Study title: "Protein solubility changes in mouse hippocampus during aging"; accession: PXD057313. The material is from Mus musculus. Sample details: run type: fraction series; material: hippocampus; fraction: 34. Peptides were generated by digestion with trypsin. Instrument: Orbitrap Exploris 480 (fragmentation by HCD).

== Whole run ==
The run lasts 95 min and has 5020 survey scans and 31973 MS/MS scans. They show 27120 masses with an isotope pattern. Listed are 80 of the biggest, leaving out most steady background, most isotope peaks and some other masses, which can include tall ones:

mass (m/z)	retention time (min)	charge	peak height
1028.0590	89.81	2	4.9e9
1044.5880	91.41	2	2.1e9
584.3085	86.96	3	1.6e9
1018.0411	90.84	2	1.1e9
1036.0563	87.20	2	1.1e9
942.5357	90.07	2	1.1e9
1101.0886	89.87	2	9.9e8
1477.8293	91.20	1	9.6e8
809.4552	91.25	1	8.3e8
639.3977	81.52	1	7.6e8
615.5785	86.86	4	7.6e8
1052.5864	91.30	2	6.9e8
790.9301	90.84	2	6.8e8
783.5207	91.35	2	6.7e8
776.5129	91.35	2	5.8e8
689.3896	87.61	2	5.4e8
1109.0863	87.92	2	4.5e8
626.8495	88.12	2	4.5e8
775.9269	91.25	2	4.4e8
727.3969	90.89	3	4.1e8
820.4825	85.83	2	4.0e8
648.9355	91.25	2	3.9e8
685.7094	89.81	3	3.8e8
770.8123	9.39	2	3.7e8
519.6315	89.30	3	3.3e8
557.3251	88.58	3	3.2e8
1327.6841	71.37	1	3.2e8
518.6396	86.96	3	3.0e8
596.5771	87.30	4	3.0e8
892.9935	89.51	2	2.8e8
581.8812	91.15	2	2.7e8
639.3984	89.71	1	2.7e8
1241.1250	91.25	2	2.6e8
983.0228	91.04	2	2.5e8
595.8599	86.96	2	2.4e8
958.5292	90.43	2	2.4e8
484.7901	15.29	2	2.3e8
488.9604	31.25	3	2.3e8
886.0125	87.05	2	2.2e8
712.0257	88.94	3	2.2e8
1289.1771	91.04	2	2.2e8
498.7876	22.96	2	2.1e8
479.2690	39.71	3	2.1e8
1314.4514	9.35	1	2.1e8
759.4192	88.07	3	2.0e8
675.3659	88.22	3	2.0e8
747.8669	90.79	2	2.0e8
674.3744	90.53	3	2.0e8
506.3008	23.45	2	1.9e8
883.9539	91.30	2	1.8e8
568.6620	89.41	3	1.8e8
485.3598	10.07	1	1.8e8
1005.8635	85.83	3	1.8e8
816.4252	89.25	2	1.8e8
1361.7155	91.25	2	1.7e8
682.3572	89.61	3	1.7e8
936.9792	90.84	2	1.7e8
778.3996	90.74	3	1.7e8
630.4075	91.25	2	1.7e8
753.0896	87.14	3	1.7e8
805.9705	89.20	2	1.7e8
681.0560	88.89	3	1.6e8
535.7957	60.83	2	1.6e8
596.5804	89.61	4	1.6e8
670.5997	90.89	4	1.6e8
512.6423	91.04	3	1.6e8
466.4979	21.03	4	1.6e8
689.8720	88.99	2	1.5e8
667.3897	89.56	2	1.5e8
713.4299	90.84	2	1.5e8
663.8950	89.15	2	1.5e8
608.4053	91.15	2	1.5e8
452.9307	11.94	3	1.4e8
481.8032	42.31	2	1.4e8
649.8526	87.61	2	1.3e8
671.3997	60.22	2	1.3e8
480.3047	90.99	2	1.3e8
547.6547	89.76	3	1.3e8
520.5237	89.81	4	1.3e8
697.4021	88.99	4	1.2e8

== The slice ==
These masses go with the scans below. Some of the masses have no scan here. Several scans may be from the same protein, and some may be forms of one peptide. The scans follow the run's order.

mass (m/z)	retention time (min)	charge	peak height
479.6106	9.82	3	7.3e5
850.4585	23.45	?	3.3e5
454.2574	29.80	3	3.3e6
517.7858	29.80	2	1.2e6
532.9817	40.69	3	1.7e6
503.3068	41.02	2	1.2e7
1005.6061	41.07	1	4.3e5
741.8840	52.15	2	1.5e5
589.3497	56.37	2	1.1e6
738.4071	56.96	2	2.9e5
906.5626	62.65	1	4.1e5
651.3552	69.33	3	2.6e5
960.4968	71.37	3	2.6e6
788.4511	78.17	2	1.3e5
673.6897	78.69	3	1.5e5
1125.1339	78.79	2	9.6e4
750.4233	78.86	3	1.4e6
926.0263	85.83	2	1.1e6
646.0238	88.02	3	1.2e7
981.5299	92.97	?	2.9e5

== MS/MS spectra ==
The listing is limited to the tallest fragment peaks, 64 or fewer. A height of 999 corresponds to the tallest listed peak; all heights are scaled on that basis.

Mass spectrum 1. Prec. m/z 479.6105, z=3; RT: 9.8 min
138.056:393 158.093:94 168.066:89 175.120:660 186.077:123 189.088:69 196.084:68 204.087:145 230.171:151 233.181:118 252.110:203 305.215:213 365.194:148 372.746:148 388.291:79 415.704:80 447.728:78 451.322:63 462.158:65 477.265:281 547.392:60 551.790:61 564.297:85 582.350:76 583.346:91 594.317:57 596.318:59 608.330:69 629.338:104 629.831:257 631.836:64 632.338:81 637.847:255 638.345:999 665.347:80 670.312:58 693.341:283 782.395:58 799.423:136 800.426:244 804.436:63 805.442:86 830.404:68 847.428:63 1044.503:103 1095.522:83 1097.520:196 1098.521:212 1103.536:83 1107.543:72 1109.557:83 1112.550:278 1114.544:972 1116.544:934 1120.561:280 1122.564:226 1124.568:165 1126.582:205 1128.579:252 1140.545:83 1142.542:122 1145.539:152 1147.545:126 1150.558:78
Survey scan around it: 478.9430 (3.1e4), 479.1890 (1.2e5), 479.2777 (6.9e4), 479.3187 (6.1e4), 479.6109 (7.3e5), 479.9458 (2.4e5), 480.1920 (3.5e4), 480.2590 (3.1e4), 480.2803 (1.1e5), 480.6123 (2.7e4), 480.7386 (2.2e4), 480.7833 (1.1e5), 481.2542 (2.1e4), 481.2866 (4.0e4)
Peptide call: [+304.2071]-GDSEHK[+304.2071]R - fairly high
From: Myosin-9 (Myh9, Q8VDD5)
Peak assignments: y1-NH3 158.093, y1 175.120, intact tag 305.215, y3++ 372.746, b5++ 415.704, b2 477.265, b3 564.297, a4 665.347, b4 693.341, b5 830.404

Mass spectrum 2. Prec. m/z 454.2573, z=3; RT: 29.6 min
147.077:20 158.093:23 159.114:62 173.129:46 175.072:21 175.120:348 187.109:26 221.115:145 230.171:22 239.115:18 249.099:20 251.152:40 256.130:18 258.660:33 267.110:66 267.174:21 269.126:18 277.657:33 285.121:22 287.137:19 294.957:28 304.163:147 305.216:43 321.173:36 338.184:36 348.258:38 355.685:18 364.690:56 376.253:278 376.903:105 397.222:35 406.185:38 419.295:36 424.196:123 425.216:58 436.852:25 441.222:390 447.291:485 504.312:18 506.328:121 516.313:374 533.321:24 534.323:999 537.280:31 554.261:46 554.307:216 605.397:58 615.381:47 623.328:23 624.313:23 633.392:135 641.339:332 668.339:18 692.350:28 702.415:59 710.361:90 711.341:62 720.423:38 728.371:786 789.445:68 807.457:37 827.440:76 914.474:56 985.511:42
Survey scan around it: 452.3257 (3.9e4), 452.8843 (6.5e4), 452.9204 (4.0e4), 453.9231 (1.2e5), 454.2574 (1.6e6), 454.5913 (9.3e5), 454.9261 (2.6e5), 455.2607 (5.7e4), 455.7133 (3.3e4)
Peptide call: [+304.2071]-AASVSSLHER - high
From: Kinesin-like protein KIF1A (Kif1a, P33173)
Peak assignments: int(SS-CO) 147.077, y1-NH3 158.093, int(SV-CO) 159.114, int(SS) 175.072, y1 175.120, int(SV) 187.109, y3++ 221.115, int(HE-CO) 239.115, int(HE-H2O) 249.099, int(LH) 251.152, int(HE) 267.110, y4++ 277.657, y2-NH3 287.137, y2 304.163, intact tag 305.216, y5++ 321.173, int(SLH) 338.184, a1 348.258, y6-H2O++ 355.685, y6++ 364.690, b1 376.253, a2 419.295, y3-NH3 424.196, int(SSLH) 425.216, y3 441.222, b2 447.291, a3 506.328, b3-H2O 516.313, b3 534.323, y4-NH3 537.280, y4 554.307, a4 605.397, b4-H2O 615.381, y5-H2O 623.328, y5-NH3 624.313, b4 633.392, y5 641.339, b5-H2O 702.415, y6-H2O 710.361, y6-NH3 711.341, b5 720.423, y6 728.371, b6-H2O 789.445, b6 807.457, y7 827.440, y8 914.474, y9 985.511

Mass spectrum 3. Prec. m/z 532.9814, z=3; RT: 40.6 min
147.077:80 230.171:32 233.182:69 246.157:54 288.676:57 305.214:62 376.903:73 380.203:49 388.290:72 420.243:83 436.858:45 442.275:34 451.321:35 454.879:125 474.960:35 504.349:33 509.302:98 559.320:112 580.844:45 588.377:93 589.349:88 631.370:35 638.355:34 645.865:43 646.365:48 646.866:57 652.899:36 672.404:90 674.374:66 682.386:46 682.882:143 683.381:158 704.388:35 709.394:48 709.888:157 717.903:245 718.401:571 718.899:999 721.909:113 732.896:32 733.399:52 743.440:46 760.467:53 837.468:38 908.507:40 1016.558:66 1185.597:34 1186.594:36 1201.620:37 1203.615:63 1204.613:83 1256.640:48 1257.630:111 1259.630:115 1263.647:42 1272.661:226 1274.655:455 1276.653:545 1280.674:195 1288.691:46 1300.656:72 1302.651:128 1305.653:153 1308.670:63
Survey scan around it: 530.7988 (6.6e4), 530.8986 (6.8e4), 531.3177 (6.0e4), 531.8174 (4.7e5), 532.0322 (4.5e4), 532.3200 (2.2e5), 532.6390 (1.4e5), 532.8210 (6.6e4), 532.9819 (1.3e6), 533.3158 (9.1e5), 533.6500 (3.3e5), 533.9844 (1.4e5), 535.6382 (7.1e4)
Peptide call: [+304.2071]-DRIAK[+304.2071]EEGA - fairly high
From: Large ribosomal subunit protein uL3 (Rpl3, P27659)
Peak assignments: y2 147.077, b2++ 288.676, intact tag 305.214, b1 420.243, b2-NH3 559.320, b5-NH3++ 588.377, y8++ 589.349, b6-NH3++ 652.899, b3-NH3 672.404, b4-NH3 743.440, b4 760.467, y5 837.468, y6 908.507

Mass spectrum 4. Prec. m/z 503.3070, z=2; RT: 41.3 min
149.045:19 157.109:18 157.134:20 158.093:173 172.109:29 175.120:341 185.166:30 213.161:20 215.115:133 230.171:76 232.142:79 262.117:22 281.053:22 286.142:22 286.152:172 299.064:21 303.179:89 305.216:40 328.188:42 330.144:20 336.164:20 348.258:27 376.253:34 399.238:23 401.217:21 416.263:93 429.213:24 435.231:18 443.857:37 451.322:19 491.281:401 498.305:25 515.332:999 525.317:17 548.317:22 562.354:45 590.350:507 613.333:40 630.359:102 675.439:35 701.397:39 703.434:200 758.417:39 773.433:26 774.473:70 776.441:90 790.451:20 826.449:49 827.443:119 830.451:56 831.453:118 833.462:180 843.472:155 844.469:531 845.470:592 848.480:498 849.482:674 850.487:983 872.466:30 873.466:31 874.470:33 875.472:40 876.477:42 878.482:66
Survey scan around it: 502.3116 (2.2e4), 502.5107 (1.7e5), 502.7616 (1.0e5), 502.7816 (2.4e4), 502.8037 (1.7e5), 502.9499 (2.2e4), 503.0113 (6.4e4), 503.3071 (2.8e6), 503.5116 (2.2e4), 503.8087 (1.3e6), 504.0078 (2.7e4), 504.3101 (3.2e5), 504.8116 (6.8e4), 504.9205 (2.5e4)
Peptide call: [+304.2071]-ADVIAGR - high
From: Phytanoyl-CoA hydroxylase-interacting protein-like (Phyhipl, Q8BGT8)
Peak assignments: y1-H2O 157.109, y1-NH3 158.093, y1 175.120, int(VI-CO) 185.166, int(VI) 213.161, y2-NH3 215.115, y2 232.142, y3-NH3 286.152, y3 303.179, intact tag 305.216, int(DVI) 328.188, a1 348.258, b1 376.253, y4-NH3 399.238, y4 416.263, b2 491.281, y5-NH3 498.305, y5 515.332, a3 562.354, b3 590.350, y6-NH3 613.333, y6 630.359, a4 675.439, b4 703.434, b5 774.473

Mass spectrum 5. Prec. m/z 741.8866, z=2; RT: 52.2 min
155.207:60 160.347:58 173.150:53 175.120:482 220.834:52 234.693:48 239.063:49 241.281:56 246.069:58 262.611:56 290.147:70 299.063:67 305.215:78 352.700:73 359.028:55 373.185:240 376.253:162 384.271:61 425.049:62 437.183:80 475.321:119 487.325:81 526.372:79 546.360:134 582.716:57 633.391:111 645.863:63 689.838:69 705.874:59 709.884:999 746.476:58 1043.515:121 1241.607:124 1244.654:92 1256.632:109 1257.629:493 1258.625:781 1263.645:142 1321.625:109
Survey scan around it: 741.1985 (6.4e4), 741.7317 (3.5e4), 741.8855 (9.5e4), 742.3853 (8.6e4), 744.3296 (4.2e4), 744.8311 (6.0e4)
Peptide call: [+304.2071]-AVASLQGDM[+15.9949]DR - high
From: Zinc finger MYND domain-containing protein 11 (Zmynd11, Q8R5C8)
Peak assignments: y1 175.120, y2 290.147, intact tag 305.215, y3-CH4SO 373.185, b1 376.253, y3 437.183, b2 475.321, b3 546.360, b4 633.391, p-CH4SO++ 709.884, b5 746.476, y10-CH4SO 1043.515, b10-CH4SO 1244.654

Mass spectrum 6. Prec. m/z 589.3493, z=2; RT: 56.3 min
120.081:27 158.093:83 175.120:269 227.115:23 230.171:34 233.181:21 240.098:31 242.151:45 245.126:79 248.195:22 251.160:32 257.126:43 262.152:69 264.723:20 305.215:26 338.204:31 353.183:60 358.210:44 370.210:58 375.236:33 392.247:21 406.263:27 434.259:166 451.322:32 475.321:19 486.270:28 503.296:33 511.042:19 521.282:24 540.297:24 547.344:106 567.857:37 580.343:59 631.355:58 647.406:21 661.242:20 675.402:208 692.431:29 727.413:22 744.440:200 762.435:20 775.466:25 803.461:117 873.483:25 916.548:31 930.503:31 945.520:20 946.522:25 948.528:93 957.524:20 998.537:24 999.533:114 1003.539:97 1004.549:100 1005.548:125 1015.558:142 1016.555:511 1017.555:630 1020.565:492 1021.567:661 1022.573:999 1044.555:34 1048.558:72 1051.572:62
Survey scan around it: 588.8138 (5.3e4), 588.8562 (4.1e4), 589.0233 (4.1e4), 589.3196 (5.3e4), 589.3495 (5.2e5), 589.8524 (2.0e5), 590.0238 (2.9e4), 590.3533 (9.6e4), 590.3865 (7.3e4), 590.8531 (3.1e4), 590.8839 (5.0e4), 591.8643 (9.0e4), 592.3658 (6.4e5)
Peptide call: [+304.2071]-ELQQLSR - high
From: Adhesion G-protein coupled receptor G1 (Adgrg1, Q8K209)
Peak assignments: y1-NH3 158.093, y1 175.120, y2-NH3 245.126, y2 262.152, intact tag 305.215, y3-NH3 358.210, int(LQQ) 370.210, y3 375.236, a1 406.263, b1 434.259, y4-NH3 486.270, y4 503.296, b2 547.344, p-H2O++ 580.343, y5 631.355, a3 647.406, b3 675.402, y6-NH3 727.413, y6 744.440, a4 775.466, b4 803.461, b5 916.548

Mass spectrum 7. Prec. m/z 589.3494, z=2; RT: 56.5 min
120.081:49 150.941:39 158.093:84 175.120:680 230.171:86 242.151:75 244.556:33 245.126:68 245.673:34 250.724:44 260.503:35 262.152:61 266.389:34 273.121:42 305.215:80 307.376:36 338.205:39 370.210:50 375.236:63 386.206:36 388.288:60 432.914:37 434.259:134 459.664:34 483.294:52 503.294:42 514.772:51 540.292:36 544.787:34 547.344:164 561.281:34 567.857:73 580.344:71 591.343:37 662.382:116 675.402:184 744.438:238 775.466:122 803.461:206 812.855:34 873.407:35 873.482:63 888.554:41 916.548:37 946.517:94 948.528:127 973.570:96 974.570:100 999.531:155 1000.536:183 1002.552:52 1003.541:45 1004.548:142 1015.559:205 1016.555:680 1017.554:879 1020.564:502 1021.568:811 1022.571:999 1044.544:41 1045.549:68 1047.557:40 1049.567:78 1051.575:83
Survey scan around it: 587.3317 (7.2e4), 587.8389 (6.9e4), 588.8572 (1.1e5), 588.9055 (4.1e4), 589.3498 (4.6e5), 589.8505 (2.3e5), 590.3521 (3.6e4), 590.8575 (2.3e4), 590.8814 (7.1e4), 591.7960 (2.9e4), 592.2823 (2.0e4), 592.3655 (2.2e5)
Same precursor as scan 6 and at about the same time. Shared peaks include that scan's b3, b4, b5, y1, y2, y3, y4 and y6.
Peptide call: [+304.2071]-ELQQLSR - high
From: Adhesion G-protein coupled receptor G1 (Adgrg1, Q8K209)
Peak assignments: y1-NH3 158.093, y1 175.120, y2-NH3 245.126, y2 262.152, intact tag 305.215, int(LQQ) 370.210, y3 375.236, b1 434.259, int(LQQL) 483.294, y4 503.294, b2 547.344, p-H2O++ 580.344, b3 675.402, y6 744.438, a4 775.466, b4 803.461, a5 888.554, b5 916.548

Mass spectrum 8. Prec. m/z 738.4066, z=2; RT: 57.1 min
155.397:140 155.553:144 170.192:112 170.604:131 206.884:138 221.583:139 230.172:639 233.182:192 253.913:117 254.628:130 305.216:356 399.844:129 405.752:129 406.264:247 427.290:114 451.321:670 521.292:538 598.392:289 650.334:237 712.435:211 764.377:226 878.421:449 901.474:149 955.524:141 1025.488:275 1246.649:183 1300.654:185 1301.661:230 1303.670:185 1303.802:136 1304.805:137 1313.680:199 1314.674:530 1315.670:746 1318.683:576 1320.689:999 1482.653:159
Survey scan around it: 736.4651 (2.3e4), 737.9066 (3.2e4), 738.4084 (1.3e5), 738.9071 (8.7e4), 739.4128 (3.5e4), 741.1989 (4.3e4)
Peptide call: [+304.2071]-TDENNFK[+304.2071] - high
From: cAMP and cAMP-inhibited cGMP 3',5'-cyclic phosphodiesterase 10A (Pde10a, Q8CA95)
Peak assignments: intact tag 305.216, b1 406.264, y1 451.321, b2 521.292, y2 598.392, b3 650.334, y3 712.435, b4 764.377, b5 878.421, y5 955.524, b6 1025.488

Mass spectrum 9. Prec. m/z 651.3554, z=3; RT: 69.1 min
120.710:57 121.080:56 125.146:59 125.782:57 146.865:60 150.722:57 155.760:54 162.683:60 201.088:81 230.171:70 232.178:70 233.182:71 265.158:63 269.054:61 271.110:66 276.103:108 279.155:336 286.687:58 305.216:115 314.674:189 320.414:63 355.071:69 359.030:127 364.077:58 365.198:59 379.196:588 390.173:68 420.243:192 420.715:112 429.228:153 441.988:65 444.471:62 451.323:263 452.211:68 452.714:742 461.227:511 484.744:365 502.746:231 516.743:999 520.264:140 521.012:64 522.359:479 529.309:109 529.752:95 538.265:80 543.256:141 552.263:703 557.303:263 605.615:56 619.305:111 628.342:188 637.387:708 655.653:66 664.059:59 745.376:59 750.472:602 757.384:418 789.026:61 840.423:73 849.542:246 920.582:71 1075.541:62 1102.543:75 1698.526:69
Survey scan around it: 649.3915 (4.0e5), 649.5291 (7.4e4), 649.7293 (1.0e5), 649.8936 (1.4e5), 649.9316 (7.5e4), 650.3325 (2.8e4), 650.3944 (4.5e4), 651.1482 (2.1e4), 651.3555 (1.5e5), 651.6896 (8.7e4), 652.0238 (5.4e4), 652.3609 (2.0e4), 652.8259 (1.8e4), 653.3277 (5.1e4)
Peptide call: [+304.2071]-DHAEM[+15.9949]QAVIDAK[+304.2071] - high
From: RAS protein activator like 2 (Rasal2, E9PW37)
Peak assignments: int(AE) 201.088, int(M[+15.9949]Q) 276.103, b2++ 279.155, intact tag 305.216, b3++ 314.674, b4++ 379.196, b1 420.243, y1 451.323, b5++ 452.714, b6++ 516.743, y2 522.359, a2 529.309, b7-H2O++ 543.256, b7++ 552.263, b2 557.303, b3 628.342, y3 637.387, y4 750.472, b4 757.384, b5-CH4SO 840.423, y5 849.542, y6 920.582

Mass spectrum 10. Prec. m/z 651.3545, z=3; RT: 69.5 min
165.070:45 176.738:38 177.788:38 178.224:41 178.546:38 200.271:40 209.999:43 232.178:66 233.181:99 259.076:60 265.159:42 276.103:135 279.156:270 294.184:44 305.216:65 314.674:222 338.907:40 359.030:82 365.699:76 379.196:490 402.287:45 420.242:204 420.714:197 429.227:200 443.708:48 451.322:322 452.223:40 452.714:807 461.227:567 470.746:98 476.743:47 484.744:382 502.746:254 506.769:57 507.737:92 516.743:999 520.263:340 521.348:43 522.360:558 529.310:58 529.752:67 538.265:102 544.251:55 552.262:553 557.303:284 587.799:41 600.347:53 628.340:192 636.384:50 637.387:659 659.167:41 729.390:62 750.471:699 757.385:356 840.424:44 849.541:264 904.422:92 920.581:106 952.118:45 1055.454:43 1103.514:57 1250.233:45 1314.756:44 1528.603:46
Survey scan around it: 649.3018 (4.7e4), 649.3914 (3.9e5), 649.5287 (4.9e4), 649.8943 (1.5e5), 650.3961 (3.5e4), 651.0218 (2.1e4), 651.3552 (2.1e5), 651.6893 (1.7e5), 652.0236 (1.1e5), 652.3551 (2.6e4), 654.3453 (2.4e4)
The same precursor as scan 9 and at about the same time. Shared peaks include that scan's b6++, b7++, y1, y2, y3, y4, y5 and y6.
Peptide call: [+304.2071]-DHAEM[+15.9949]QAVIDAK[+304.2071] - high
From: RAS protein activator like 2 (Rasal2, E9PW37)
Peak assignments: int(M[+15.9949]Q) 276.103, b2++ 279.156, intact tag 305.216, b3++ 314.674, b4++ 379.196, b1 420.242, b5-H2O++ 443.708, y1 451.322, b5++ 452.714, b6-H2O++ 507.737, b6++ 516.743, y2 522.360, a2 529.310, b7++ 552.262, b2 557.303, a3 600.347, b3 628.340, y3 637.387, a4 729.390, y4 750.471, b4 757.385, b5-CH4SO 840.424, y5 849.541, b5 904.422, y6 920.581, b7 1103.514

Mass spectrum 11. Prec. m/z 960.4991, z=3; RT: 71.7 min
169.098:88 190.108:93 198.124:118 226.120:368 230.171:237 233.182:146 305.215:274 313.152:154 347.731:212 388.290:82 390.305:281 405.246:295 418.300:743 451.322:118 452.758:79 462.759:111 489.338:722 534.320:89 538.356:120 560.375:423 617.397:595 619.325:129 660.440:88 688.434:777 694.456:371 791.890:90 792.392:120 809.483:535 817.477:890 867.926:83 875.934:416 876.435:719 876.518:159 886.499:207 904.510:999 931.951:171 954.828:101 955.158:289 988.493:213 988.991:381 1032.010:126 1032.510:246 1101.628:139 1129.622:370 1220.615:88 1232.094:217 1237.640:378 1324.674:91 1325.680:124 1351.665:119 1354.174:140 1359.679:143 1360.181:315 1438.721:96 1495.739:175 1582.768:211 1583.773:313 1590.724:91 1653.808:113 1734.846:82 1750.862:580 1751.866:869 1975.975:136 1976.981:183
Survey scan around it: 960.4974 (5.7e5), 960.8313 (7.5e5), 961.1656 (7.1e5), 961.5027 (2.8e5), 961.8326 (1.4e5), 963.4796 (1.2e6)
Peptide call: [+304.2071]-LAAGAESPQPASGNSPSEDDRSK[+304.2071] - high
From: Protein kinase C epsilon type (Prkce, P16054)
Peak assignments: int(PA) 169.098, int(PQ-CO) 198.124, int(PQ) 226.120, intact tag 305.215, int(SPQ) 313.152, y3++ 347.731, a1 390.305, y4++ 405.246, b1 418.300, y1 451.322, y5++ 462.759, b2 489.338, y2 538.356, b3 560.375, b4 617.397, y8++ 619.325, a5 660.440, b5 688.434, y3 694.456, y12++ 791.890, y12++ isotope 792.392, y4 809.483, b6 817.477, y14++ 875.934, y14++ isotope 876.435, a7 876.518, b7-H2O 886.499, b7 904.510, p-NH3+++ 954.828, p-NH3+++ isotope 955.158, y16++ 988.493, y16++ isotope 988.991, y17++ 1032.010, y17++ isotope 1032.510, a9 1101.628, b9 1129.622, y8-NH3 1220.615, y8 1237.640, y9 1324.674, y9 isotope 1325.680, y10 1438.721, y11 1495.739, y12 1582.768, y12 isotope 1583.773, y13 1653.808, y14 1750.862, y14 isotope 1751.866, y16 1975.975, y16 isotope 1976.981

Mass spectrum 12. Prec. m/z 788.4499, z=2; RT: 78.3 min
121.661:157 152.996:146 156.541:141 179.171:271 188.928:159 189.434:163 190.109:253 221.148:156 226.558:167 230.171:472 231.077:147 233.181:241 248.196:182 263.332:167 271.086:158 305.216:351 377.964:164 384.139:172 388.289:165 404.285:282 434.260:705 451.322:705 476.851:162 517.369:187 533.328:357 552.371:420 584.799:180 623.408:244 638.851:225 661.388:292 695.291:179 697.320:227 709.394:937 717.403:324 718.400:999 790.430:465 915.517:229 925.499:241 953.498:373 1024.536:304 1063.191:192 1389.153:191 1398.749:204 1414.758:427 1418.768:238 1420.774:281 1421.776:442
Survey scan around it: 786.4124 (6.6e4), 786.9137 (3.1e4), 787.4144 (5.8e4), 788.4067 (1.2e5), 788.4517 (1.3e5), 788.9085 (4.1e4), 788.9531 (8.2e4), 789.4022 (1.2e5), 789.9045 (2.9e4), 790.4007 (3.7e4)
Peptide call: [+304.2071]-EVQEYATK[+304.2071] - high
From: Intraflagellar transport protein 88 homolog (Ift88, Q61371)
Peak assignments: intact tag 305.216, b1 434.260, y1 451.322, b2 533.328, y2 552.371, y3 623.408, b3 661.388, b4 790.430, y5 915.517, a5 925.499, b5 953.498, b6 1024.536

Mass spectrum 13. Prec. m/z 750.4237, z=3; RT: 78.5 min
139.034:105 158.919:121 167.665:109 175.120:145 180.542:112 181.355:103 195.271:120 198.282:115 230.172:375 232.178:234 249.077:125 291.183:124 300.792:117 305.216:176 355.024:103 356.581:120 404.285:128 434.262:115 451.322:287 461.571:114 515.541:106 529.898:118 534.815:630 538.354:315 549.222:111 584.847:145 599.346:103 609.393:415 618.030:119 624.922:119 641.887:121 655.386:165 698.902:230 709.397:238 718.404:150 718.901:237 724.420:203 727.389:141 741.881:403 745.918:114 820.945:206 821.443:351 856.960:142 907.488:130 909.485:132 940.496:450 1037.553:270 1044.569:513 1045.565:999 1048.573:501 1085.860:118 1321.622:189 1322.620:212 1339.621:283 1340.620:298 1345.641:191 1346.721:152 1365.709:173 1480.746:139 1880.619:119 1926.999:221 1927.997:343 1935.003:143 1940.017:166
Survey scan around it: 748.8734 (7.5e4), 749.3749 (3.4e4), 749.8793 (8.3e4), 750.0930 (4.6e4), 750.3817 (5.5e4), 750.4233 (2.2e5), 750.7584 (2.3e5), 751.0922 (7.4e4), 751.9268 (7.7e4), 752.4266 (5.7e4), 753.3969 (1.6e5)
Peptide call: [+304.2071]-ESK[+304.2071]DQLSEDASK[+304.2071] - high
From: Secretogranin-2 (Scg2, Q03517)
Peak assignments: intact tag 305.216, b1 434.262, y1 451.322, b4++ 534.815, y2 538.354, y3 609.393, b6++ 655.386, b7++ 698.902, y4 724.420, b9++ 820.945, b9++ isotope 821.443, y6 940.496

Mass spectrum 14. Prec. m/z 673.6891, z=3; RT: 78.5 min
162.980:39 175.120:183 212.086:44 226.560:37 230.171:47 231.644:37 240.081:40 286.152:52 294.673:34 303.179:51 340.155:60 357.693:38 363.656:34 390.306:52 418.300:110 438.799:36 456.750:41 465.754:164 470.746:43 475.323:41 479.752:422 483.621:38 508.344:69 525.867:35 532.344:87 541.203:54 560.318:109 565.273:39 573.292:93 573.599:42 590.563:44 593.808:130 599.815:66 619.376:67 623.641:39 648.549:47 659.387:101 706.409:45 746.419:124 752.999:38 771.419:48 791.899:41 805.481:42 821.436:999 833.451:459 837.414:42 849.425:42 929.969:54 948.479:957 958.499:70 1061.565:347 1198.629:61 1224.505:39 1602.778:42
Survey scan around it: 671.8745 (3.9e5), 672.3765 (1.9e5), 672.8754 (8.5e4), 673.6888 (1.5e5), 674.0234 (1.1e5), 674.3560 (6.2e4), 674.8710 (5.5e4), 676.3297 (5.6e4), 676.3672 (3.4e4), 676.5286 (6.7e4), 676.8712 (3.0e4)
Peptide call: [+304.2071]-LGGSSDHIDSSVTGVQR - high
From: NEDD4-binding protein 1 (N4bp1, Q6A037)
Peak assignments: y1 175.120, y2-NH3 286.152, y2 303.179, a1 390.306, b1 418.300, b7-H2O++ 470.746, b2 475.323, b7++ 479.752, b3 532.344, y5 560.318, b9++ 593.808, y11++ 599.815, b4 619.376, y6 659.387, b5 706.409, y7 746.419, b6 821.436, y8 833.451, y9 948.479, b7 958.499, y10 1061.565, y11 1198.629

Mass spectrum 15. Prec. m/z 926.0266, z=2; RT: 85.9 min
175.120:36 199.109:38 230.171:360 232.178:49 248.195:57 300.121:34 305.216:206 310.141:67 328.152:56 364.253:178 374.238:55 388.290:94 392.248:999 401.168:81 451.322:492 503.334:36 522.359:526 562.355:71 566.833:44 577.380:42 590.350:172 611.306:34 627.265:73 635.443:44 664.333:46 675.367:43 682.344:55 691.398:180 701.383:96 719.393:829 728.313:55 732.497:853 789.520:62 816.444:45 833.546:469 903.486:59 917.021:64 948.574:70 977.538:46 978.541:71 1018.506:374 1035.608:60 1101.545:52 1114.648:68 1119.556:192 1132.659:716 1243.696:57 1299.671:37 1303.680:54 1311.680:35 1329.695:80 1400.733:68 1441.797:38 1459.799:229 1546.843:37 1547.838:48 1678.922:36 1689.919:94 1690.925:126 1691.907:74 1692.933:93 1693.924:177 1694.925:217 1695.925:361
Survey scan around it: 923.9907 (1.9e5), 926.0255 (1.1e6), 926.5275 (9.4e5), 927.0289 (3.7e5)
Peptide call: [+304.2071]-SPTEPSDTPIAK[+304.2071] - high
From: Isoform 3 of Transforming acidic coiled-coil-containing protein 2 (Tacc2, Q9JJG0-3) (or a close relative)
Peak assignments: int(PT) 199.109, int(PSD) 300.121, intact tag 305.216, int(PTE-H2O) 310.141, int(PTE) 328.152, a1 364.253, b1 392.248, int(PSDT) 401.168, y1 451.322, y2 522.359, a3 562.355, y8++ 566.833, b3 590.350, int(PSDTPI) 611.306, int(PTEPSD) 627.265, y3 635.443, a4 691.398, b4-H2O 701.383, b4 719.393, y4 732.497, b5 816.444, y5 833.546, b6 903.486, p-H2O++ 917.021, y6 948.574, b7 1018.506, y7 1035.608, b8-H2O 1101.545, y8-H2O 1114.648, b8 1119.556, y8 1132.659, y9-H2O 1243.696, b10-H2O 1311.680, b10 1329.695, b11 1400.733, y11-H2O 1441.797, y11 1459.799

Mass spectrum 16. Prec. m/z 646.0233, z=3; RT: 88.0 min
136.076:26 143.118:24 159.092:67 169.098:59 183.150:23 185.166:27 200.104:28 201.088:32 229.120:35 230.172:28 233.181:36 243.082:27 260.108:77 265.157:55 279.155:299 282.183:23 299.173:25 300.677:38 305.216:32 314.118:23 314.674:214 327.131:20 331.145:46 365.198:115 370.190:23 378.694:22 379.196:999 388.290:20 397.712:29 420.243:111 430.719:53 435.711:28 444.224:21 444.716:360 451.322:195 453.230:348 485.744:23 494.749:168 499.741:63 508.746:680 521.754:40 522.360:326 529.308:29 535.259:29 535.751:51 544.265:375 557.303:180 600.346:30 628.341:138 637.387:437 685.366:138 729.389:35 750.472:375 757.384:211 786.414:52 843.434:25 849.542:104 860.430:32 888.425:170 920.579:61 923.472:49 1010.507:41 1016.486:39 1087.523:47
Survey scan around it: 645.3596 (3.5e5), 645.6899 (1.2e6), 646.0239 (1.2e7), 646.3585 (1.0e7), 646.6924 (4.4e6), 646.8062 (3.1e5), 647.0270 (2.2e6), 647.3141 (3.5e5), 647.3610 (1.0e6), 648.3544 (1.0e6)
Against scan 10, the neutral mass is about 15.99 Da lighter. The peaks in common include scan 10's b4, b4++, y1, y2, y3, y4, y5 and y6. Shifted by that mass, divided by the ion's charge: scan 10's b5 to 888.425, b5++ to 444.716, b6++ to 508.746, b7 to 1087.523, b7++ to 544.265.
Peptide call: [+304.2071]-DHAEMQAVIDAK[+304.2071] - high
From: RAS protein activator like 2 (Rasal2, E9PW37)
Peak assignments: int(QA) 200.104, int(AE) 201.088, int(ID) 229.120, int(MQ) 260.108, b2++ 279.155, int(QAV) 299.173, intact tag 305.216, b3++ 314.674, int(MQA) 331.145, b4-H2O++ 370.190, b4++ 379.196, b1 420.243, b5-H2O++ 435.711, b5++ 444.716, y1 451.322, b6-H2O++ 499.741, b6++ 508.746, y2 522.360, a2 529.308, b7-H2O++ 535.259, b7-NH3++ 535.751, b7++ 544.265, b2 557.303, a3 600.346, b3 628.341, y3 637.387, a4 729.389, y4 750.472, b4 757.384, y5 849.542, a5 860.430, b5 888.425, y6 920.579, b6 1016.486, b7 1087.523

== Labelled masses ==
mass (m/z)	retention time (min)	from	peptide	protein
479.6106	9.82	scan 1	[+304.2071]-GDSEHK[+304.2071]R	Myh9
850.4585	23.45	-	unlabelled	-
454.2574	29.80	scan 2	[+304.2071]-AASVSSLHER	Kif1a
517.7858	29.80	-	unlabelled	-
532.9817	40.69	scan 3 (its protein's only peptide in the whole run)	[+304.2071]-DRIAK[+304.2071]EEGA	Rpl3 (rests on one peptide)
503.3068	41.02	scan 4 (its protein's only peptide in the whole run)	[+304.2071]-ADVIAGR	Phyhipl (rests on one peptide)
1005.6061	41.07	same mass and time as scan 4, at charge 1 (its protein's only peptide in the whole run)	[+304.2071]-ADVIAGR	Phyhipl (rests on one peptide)
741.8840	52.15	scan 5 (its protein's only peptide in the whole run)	[+304.2071]-AVASLQGDM[+15.9949]DR	Zmynd11 (rests on one peptide)
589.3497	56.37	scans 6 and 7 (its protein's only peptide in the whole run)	[+304.2071]-ELQQLSR	Adgrg1 (rests on one peptide)
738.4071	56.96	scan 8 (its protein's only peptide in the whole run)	[+304.2071]-TDENNFK[+304.2071]	Pde10a (rests on one peptide)
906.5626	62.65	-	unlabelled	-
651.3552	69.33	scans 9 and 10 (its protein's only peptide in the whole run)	[+304.2071]-DHAEM[+15.9949]QAVIDAK[+304.2071]	Rasal2 (rests on one peptide)
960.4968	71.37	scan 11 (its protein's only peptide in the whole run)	[+304.2071]-LAAGAESPQPASGNSPSEDDRSK[+304.2071]	Prkce (rests on one peptide)
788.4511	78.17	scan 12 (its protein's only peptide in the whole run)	[+304.2071]-EVQEYATK[+304.2071]	Ift88 (rests on one peptide)
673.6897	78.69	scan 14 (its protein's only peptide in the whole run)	[+304.2071]-LGGSSDHIDSSVTGVQR	N4bp1 (rests on one peptide)
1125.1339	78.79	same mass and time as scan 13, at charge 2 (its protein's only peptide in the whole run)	[+304.2071]-ESK[+304.2071]DQLSEDASK[+304.2071]	Scg2 (rests on one peptide)
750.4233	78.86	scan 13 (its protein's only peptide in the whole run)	[+304.2071]-ESK[+304.2071]DQLSEDASK[+304.2071]	Scg2 (rests on one peptide)
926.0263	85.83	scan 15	[+304.2071]-SPTEPSDTPIAK[+304.2071]	Tacc2 (or a close relative)
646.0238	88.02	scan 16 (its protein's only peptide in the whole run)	[+304.2071]-DHAEMQAVIDAK[+304.2071]	Rasal2 (rests on one peptide)
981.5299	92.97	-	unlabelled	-